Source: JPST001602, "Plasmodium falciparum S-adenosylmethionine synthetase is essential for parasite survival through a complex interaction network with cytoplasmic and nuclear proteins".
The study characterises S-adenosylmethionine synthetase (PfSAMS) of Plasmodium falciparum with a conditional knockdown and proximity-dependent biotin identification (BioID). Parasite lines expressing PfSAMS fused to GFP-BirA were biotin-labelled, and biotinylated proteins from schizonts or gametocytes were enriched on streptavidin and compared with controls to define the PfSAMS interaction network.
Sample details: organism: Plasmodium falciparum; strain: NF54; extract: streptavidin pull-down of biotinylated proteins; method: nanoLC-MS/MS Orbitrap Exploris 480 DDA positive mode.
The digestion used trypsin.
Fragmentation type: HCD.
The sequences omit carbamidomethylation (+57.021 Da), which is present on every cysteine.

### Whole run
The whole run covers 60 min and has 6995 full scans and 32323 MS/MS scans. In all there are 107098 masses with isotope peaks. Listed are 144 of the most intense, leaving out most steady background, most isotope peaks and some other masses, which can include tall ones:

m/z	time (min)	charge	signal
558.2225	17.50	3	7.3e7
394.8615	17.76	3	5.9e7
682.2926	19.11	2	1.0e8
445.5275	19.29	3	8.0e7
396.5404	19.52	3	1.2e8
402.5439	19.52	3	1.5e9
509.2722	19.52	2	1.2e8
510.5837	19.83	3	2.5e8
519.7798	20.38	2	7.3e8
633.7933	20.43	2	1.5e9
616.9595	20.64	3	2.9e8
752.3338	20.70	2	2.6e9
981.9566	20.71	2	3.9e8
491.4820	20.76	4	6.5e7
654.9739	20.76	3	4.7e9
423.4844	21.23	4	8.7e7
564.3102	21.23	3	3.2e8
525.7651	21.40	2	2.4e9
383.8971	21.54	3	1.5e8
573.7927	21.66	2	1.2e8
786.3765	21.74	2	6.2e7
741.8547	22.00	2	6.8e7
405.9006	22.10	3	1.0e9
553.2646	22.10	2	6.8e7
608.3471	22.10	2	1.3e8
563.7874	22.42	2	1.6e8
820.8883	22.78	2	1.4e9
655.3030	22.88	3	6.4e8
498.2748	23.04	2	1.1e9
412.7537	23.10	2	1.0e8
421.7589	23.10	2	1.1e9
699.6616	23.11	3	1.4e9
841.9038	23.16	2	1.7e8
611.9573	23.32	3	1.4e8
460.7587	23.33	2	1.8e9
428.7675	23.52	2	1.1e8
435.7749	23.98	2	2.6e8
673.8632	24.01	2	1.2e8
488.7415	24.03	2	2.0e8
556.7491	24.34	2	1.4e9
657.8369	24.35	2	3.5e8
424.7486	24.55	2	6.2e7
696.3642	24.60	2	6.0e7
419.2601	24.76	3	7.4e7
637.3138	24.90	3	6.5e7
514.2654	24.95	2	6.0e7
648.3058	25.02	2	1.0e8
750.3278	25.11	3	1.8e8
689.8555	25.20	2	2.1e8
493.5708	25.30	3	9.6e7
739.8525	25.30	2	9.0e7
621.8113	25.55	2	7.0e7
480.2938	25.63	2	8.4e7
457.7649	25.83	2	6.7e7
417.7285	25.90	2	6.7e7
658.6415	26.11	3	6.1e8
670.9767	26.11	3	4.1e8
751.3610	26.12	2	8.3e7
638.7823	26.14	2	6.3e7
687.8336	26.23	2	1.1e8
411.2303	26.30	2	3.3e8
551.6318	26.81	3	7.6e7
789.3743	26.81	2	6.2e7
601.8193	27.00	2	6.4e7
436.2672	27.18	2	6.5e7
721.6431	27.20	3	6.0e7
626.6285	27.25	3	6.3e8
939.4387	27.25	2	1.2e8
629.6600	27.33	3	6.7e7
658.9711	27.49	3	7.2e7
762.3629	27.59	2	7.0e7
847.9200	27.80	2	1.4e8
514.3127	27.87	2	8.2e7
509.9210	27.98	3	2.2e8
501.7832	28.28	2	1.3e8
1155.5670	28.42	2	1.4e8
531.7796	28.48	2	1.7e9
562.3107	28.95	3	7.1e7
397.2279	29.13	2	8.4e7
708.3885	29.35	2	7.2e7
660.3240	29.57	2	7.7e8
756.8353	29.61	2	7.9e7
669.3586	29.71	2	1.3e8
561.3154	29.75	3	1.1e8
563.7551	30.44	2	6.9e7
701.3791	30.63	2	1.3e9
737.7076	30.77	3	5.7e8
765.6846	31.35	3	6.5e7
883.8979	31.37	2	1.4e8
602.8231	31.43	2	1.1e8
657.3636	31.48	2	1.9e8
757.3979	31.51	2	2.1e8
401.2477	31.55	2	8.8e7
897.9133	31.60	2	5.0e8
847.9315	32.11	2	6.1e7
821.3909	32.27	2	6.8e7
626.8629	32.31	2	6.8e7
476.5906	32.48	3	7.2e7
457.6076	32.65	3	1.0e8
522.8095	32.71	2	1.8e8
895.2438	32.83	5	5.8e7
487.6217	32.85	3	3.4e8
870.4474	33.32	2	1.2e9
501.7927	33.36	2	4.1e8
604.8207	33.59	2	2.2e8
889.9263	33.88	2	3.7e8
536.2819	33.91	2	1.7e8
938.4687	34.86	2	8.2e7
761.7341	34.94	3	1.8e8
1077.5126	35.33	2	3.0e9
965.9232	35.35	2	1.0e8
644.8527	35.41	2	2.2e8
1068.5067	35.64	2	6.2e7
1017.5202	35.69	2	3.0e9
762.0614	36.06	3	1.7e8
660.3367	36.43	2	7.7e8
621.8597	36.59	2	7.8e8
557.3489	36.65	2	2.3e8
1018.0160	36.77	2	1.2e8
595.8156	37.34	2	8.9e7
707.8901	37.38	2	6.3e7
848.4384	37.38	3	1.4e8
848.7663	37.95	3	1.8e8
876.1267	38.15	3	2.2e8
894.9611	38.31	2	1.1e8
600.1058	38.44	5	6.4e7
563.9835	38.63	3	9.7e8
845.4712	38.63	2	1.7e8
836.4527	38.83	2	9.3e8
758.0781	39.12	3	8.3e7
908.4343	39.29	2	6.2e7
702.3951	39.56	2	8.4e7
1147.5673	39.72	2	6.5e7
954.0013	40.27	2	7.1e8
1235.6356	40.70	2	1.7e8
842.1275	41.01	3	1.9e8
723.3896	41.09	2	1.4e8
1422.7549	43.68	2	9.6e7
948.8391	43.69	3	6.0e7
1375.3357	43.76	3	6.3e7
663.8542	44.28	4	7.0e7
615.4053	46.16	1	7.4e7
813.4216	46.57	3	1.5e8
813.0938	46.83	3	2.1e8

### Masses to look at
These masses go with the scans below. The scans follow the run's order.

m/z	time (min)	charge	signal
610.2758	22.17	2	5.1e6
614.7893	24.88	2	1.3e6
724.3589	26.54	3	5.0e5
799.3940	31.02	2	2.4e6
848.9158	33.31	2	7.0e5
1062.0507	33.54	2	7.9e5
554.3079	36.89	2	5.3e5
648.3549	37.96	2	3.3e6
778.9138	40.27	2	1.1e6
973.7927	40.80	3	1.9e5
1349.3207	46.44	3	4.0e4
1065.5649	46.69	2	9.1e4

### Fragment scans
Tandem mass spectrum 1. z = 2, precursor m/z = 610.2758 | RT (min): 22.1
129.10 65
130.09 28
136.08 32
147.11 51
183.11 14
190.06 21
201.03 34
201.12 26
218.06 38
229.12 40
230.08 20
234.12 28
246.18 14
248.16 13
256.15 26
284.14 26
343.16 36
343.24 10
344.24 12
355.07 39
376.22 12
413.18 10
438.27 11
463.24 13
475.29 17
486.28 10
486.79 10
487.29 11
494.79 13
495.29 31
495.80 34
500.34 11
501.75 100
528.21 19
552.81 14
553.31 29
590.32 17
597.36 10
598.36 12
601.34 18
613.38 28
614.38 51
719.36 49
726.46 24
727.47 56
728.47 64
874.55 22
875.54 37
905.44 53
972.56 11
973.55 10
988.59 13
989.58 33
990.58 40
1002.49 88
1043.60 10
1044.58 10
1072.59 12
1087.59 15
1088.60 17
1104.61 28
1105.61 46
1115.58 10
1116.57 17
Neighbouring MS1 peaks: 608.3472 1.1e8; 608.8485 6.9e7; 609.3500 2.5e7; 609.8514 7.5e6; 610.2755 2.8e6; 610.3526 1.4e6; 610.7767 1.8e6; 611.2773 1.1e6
Proposed peptides:
* GCPWEDVQTK - very strong
Marked peaks: 147.11 -> y1 +K; 248.16 -> y2 +T; 376.22 -> y3 +Q; 475.29 -> y4 +V; 590.32 -> y5 +D; 719.36 -> y6 +E; 905.44 -> y7 +W; 1002.49 -> y8 +P; 501.75 -> y8(2+); 218.06 -> b2 +GC; 129.10 -> y1-H2O; 130.09 -> y1-NH3; 190.06 -> a2; 343.16 -> internal DVQ; 413.18 -> internal PWE; 528.21 -> internal PWED

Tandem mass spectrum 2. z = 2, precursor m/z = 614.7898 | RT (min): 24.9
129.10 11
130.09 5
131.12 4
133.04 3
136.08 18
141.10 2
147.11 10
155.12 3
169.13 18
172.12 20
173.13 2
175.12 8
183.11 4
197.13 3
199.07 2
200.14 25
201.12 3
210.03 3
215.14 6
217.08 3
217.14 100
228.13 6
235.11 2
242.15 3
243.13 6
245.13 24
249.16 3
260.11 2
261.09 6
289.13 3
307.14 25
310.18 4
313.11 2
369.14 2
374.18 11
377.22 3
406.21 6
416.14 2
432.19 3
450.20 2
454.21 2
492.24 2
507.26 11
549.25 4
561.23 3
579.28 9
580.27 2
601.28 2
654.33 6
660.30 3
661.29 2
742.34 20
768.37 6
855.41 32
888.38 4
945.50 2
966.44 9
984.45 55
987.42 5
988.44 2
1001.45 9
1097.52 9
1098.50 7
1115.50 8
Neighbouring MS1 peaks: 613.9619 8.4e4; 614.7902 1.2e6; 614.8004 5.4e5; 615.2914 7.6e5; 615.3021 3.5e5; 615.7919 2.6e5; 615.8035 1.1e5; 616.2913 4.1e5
Proposed peptides:
* MLESNFTVCK - very strong
Marked peaks: 147.11 -> y1 +K; 307.14 -> y2 +C; 406.21 -> y3 +V; 507.26 -> y4 +T; 654.33 -> y5 +F; 768.37 -> y6 +N; 855.41 -> y7 +S; 984.45 -> y8 +E; 245.13 -> b2 +ML; 374.18 -> b3 +E; 129.10 -> y1-H2O; 130.09 -> y1-NH3; 289.13 -> y2-H2O; 966.44 -> y8-H2O; 217.14 -> a2; 173.13 -> internal TV-CO; 183.11 -> internal TV-H2O; 199.07 -> internal ES-H2O; 201.12 -> internal TV; 215.14 -> internal LE-CO; 217.08 -> internal ES; 243.13 -> internal LE; 260.11 -> internal VC; 450.20 -> internal SNFT; 133.04 -> imm. C(cam)
Looks chimeric with: IMELYSDTTR/2 at m/z 614.80, with 175.12 -> y1; 377.22 -> y3; 492.24 -> y4; 579.28 -> y5; 742.34 -> y6; 1115.50 -> y9

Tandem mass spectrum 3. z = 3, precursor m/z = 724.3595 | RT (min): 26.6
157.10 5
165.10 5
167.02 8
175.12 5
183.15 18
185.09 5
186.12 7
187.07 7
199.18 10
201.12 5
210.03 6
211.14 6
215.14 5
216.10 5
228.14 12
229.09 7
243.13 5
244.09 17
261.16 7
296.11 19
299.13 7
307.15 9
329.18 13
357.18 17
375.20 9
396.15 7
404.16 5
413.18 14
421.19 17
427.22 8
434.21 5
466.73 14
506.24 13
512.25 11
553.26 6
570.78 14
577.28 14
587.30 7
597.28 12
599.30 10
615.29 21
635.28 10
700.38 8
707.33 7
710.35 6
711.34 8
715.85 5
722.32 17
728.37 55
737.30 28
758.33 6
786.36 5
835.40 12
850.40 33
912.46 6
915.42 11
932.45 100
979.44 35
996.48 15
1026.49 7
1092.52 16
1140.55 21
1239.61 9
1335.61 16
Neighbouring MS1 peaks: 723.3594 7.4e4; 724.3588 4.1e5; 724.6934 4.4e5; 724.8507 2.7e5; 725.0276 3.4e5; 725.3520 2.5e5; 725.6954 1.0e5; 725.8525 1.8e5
Proposed peptides:
* LNHSYIPSNNVPLSEMNNK - very strong
Marked peaks: 261.16 -> y2 +NK; 375.20 -> y3 +N; 506.24 -> y4 +M; 635.28 -> y5 +E; 722.32 -> y6 +S; 835.40 -> y7 +L; 932.45 -> y8 +P; 466.73 -> y8(2+); 228.14 -> b2 +LN; 615.29 -> b5 +HSY; 728.37 -> b6 +I; 912.46 -> b8 +PS; 1026.49 -> b9 +N; 1140.55 -> b10 +N; 570.78 -> b10(2+); 1239.61 -> b11 +V; 915.42 -> y8-NH3; 597.28 -> b5-H2O; 711.34 -> b6-NH3; 587.30 -> a5; 700.38 -> a6; 157.10 -> internal PS-CO; 183.15 -> internal IP-CO; 185.09 -> internal PS; 201.12 -> internal LS; 211.14 -> internal IP; 229.09 -> internal NN; 299.13 -> internal PSN; 413.18 -> internal PSNN; 427.22 -> internal PLSE; 512.25 -> internal PSNNV

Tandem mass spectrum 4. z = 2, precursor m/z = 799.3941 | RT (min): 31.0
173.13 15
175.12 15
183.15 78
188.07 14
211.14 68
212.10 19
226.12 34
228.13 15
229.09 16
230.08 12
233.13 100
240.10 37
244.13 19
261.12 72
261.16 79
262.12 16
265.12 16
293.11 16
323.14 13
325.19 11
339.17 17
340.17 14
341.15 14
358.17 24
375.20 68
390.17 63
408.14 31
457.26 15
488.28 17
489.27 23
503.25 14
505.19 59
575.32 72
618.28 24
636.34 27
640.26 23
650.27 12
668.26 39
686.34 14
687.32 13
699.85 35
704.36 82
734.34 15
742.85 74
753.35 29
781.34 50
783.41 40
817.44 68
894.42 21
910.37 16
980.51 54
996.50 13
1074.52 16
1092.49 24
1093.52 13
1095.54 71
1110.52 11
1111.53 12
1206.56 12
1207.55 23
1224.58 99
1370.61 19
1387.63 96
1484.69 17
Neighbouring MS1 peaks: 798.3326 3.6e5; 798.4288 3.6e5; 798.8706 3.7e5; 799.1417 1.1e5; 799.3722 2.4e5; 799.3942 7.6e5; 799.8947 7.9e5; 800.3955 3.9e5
Proposed peptides:
* LPYEDYIESINNK - very strong
Marked peaks: 261.16 -> y2 +NK; 375.20 -> y3 +N; 488.28 -> y4 +I; 575.32 -> y5 +S; 704.36 -> y6 +E; 817.44 -> y7 +I; 980.51 -> y8 +Y; 1095.54 -> y9 +D; 1224.58 -> y10 +E; 1387.63 -> y11 +Y; 1484.69 -> y12 +P; 742.85 -> y12(2+); 211.14 -> b2 +LP; 503.25 -> b4 +YE; 618.28 -> b5 +D; 781.34 -> b6 +Y; 894.42 -> b7 +I; 1110.52 -> b9 +ES; 244.13 -> y2-NH3; 358.17 -> y3-NH3; 686.34 -> y6-H2O; 687.32 -> y6-NH3; 1206.56 -> y10-H2O; 1207.55 -> y10-NH3; 1370.61 -> y11-NH3; 734.34 -> y12-NH3(2+); 1092.49 -> b9-H2O; 183.15 -> a2; 753.35 -> a6; 228.13 -> internal IN; 229.09 -> internal NN; 233.13 -> internal PY-CO; 261.12 -> internal PY; 265.12 -> internal YE-CO; 293.11 -> internal YE; 390.17 -> internal PYE; 408.14 -> internal YED; 505.19 -> internal PYED

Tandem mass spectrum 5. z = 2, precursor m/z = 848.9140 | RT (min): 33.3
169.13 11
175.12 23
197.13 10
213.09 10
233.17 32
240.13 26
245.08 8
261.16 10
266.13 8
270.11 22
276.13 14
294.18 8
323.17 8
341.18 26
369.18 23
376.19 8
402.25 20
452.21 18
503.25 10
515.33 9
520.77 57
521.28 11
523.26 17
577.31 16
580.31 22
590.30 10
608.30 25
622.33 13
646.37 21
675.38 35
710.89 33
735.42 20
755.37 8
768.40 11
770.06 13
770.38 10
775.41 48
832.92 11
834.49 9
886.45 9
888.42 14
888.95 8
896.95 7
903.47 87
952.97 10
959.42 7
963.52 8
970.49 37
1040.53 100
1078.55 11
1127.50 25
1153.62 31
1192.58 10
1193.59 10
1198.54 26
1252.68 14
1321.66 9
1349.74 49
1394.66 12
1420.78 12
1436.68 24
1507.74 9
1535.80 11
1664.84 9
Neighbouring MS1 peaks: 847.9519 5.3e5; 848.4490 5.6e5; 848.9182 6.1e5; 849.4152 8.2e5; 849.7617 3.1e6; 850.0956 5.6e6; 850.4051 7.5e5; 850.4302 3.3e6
Proposed peptides:
* FIDENDEVLVSGFGR - very strong
Marked peaks: 175.12 -> y1 +R; 523.26 -> y5; 622.33 -> y6 +V; 735.42 -> y7 +L; 834.49 -> y8 +V; 963.52 -> y9 +E; 1078.55 -> y10 +D; 1192.58 -> y11 +N; 1321.66 -> y12 +E; 1436.68 -> y13 +D; 261.16 -> b2 +FI; 376.19 -> b3 +D; 233.17 -> a2; 1193.59 -> y11+i

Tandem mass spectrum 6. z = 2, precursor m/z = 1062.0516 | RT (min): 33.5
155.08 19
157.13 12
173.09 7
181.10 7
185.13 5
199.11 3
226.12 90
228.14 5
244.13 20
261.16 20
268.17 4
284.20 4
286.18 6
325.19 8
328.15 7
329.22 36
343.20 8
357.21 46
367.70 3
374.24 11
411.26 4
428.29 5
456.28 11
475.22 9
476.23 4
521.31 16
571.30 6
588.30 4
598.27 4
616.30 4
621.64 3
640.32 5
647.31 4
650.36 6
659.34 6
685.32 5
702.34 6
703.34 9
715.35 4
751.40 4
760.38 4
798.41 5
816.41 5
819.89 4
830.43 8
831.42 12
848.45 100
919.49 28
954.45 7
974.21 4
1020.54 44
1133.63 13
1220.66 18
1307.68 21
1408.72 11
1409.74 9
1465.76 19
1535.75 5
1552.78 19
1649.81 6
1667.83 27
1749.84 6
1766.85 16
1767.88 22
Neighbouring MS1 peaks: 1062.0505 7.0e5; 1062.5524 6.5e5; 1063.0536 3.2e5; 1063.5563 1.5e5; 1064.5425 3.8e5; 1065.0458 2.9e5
Proposed peptides:
* ATAIVDSGTSSITAPTEFLNK - very strong
Marked peaks: 261.16 -> y2 +NK; 374.24 -> y3 +L; 521.31 -> y4 +F; 650.36 -> y5 +E; 751.40 -> y6 +T; 848.45 -> y7 +P; 919.49 -> y8 +A; 1020.54 -> y9 +T; 1133.63 -> y10 +I; 1220.66 -> y11 +S; 1307.68 -> y12 +S; 1408.72 -> y13 +T; 1465.76 -> y14 +G; 1552.78 -> y15 +S; 1667.83 -> y16 +D; 1766.85 -> y17 +V; 173.09 -> b2 +AT; 244.13 -> b3 +A; 357.21 -> b4 +I; 456.28 -> b5 +V; 571.30 -> b6 +D; 816.41 -> b9 +SGT; 1749.84 -> b18; 830.43 -> y7-H2O; 831.42 -> y7-NH3; 1535.75 -> y15-NH3; 1649.81 -> y16-H2O; 155.08 -> b2-H2O; 226.12 -> b3-H2O; 640.32 -> b7-H2O; 798.41 -> b9-H2O; 329.22 -> a4; 428.29 -> a5; 157.13 -> internal AI-CO; 181.10 -> internal PT-H2O; 185.13 -> internal AI; 199.11 -> internal PT; 228.14 -> internal LN; 268.17 -> internal TAI-H2O; 284.20 -> internal AIV; 286.18 -> internal TAI; 328.15 -> internal PTE; 475.22 -> internal PTEF; 588.30 -> internal PTEFL

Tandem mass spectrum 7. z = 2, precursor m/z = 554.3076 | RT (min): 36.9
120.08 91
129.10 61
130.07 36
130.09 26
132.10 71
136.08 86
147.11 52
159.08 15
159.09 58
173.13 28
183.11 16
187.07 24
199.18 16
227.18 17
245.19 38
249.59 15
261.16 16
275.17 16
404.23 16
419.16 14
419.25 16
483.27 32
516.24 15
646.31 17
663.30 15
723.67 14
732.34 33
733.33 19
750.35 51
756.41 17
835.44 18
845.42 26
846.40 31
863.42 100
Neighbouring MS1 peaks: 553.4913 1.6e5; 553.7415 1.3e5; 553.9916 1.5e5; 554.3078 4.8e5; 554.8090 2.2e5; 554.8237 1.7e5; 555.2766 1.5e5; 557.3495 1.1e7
Proposed peptides:
* KASNDFSLLL - very strong
Marked peaks: 132.10 -> y1 +L; 245.19 -> y2 +L; 516.24 -> b5; 663.30 -> b6 +F; 750.35 -> b7 +S; 863.42 -> b8 +L; 227.18 -> y2-H2O; 183.11 -> b2-NH3; 732.34 -> b7-H2O; 733.33 -> b7-NH3; 845.42 -> b8-H2O; 846.40 -> b8-NH3; 835.44 -> a8; 159.08 -> internal AS; 120.08 -> imm. F

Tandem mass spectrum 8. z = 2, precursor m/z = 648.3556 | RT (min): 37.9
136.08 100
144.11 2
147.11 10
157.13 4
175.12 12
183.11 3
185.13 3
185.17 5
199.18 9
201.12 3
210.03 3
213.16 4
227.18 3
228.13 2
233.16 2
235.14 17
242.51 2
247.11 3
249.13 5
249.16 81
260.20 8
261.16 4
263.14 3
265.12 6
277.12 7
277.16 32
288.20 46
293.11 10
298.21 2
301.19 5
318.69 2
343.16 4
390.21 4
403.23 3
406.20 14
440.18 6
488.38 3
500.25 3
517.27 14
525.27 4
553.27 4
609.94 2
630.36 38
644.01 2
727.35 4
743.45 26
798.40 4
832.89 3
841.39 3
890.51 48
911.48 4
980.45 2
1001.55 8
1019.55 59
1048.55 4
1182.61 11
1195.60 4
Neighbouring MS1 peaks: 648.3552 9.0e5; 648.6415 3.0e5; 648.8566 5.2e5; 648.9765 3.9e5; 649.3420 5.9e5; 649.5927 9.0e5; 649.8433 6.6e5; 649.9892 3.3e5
Proposed peptides:
* LYEFILNDIR - very strong
Marked peaks: 175.12 -> y1 +R; 288.20 -> y2 +I; 403.23 -> y3 +D; 517.27 -> y4 +N; 630.36 -> y5 +L; 743.45 -> y6 +I; 890.51 -> y7 +F; 1019.55 -> y8 +E; 1182.61 -> y9 +Y; 277.16 -> b2 +LY; 406.20 -> b3 +E; 553.27 -> b4 +F; 500.25 -> y4-NH3; 1001.55 -> y8-H2O; 249.16 -> a2; 525.27 -> a4; 199.18 -> internal IL-CO; 227.18 -> internal IL; 228.13 -> internal LN; 265.12 -> internal YE-CO; 277.12 -> internal EF; 293.11 -> internal YE; 343.16 -> internal LND; 390.21 -> internal EFI; 440.18 -> internal YEF; 136.08 -> imm. Y

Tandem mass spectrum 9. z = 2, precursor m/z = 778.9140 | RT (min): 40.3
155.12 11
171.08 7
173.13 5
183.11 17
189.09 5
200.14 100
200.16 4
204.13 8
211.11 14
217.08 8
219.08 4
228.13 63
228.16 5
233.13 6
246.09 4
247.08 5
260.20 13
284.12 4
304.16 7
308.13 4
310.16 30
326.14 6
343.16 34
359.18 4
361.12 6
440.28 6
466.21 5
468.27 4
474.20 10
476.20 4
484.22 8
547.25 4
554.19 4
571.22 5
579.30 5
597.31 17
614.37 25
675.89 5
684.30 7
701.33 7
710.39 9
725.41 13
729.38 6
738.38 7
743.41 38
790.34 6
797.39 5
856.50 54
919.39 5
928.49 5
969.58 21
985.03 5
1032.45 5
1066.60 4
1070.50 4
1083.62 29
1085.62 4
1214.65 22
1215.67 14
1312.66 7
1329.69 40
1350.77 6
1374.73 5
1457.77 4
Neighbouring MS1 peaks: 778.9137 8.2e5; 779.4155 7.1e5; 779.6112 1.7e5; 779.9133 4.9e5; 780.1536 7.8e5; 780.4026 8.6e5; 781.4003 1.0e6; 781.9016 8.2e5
Proposed peptides:
* NLDMNLLEK[Biotin]IK - strong
Marked peaks: 260.20 -> y2 +IK; 614.37 -> y3 +K[Biotin]; 743.41 -> y4 +E; 856.50 -> y5 +L; 969.58 -> y6 +L; 1083.62 -> y7 +N; 1329.69 -> y9 +DM; 228.13 -> b2 +NL; 343.16 -> b3 +D; 474.20 -> b4 +M; 701.33 -> b6 +NL; 725.41 -> y4-H2O; 1066.60 -> y7-NH3; 1312.66 -> y9-NH3; 211.11 -> b2-NH3; 326.14 -> b3-NH3; 571.22 -> b5-NH3; 684.30 -> b6-NH3; 797.39 -> b7-NH3; 200.14 -> a2; 219.08 -> internal DM-CO; 246.09 -> internal MN; 247.08 -> internal DM; 359.18 -> internal MNL; 361.12 -> internal DMN; 466.21 -> internal EK[Biotin]-H2O; 468.27 -> internal K[Biotin]I; 484.22 -> internal EK[Biotin]; 579.30 -> internal LEK[Biotin]-H2O; 597.31 -> internal LEK[Biotin]; 710.39 -> internal LLEK[Biotin]

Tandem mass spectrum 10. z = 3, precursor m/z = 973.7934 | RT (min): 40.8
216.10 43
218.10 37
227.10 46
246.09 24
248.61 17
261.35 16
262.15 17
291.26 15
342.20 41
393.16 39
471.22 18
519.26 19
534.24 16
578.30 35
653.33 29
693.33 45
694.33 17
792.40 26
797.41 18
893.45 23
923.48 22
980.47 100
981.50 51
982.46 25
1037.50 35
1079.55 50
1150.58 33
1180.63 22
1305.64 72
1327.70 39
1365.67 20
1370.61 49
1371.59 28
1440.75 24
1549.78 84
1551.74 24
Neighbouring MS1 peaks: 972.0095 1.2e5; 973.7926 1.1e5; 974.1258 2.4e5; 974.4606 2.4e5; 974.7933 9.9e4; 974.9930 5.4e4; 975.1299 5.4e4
Proposed peptides:
* NMFEESFEDKIPFPEVSTVDAFQGR - strong
Marked peaks: 578.30 -> y5; 693.33 -> y6 +D; 792.40 -> y7 +V; 893.45 -> y8 +T; 980.47 -> y9 +S; 1079.55 -> y10 +V; 1305.64 -> y12 +PE; 653.33 -> y12(2+); 1549.78 -> y14 +PF; 246.09 -> b2 +NM; 393.16 -> b3 +F; 1370.61 -> b11; 218.10 -> a2; 227.10 -> internal PE

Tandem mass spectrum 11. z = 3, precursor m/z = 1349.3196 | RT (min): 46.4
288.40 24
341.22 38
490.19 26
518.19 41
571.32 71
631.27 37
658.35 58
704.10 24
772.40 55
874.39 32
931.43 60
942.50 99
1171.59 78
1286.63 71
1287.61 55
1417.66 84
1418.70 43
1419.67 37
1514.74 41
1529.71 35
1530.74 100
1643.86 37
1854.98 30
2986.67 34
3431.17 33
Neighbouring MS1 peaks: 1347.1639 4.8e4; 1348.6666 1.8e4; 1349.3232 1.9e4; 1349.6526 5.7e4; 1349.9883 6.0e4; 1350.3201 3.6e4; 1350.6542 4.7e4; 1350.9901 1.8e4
Proposed peptides:
* TDDWISNVEELNLSDTDEVNLILMDTQGLNSPNVNK - strong
Marked peaks: 571.32 -> y5; 658.35 -> y6 +S; 772.40 -> y7 +N; 942.50 -> y9 +GL; 1171.59 -> y11 +TQ; 1286.63 -> y12 +D; 1417.66 -> y13 +M; 1530.74 -> y14 +L; 1643.86 -> y15 +I; 518.19 -> b4; 631.27 -> b5 +I; 1529.71 -> b13; 490.19 -> a4; 341.22 -> internal LNL

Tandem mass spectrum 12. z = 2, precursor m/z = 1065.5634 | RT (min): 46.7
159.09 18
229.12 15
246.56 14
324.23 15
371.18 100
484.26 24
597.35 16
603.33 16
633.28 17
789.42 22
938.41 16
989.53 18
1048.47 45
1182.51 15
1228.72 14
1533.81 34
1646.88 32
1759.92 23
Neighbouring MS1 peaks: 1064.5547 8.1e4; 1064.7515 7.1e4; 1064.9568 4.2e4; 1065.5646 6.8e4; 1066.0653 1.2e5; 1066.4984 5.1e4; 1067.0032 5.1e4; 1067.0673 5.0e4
Proposed peptides:
* CPLLLSENTLSLWLDVEK - strong
Marked peaks: 603.33 -> y5; 789.42 -> y6 +W; 989.53 -> y8 +SL; 1533.81 -> y13; 1646.88 -> y14 +L; 1759.92 -> y15 +L; 371.18 -> b3 +CPL; 484.26 -> b4 +L; 597.35 -> b5 +L; 324.23 -> internal PLL; 159.09 -> imm. W

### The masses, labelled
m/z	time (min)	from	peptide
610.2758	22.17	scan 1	GCPWEDVQTK
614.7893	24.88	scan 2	MLESNFTVCK
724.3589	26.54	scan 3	LNHSYIPSNNVPLSEMNNK
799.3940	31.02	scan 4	LPYEDYIESINNK
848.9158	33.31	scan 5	FIDENDEVLVSGFGR
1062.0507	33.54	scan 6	ATAIVDSGTSSITAPTEFLNK
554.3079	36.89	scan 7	KASNDFSLLL
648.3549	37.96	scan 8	LYEFILNDIR
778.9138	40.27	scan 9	NLDMNLLEK[Biotin]IK
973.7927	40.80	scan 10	NMFEESFEDKIPFPEVSTVDAFQGR
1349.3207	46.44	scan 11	TDDWISNVEELNLSDTDEVNLILMDTQGLNSPNVNK
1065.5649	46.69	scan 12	CPLLLSENTLSLWLDVEK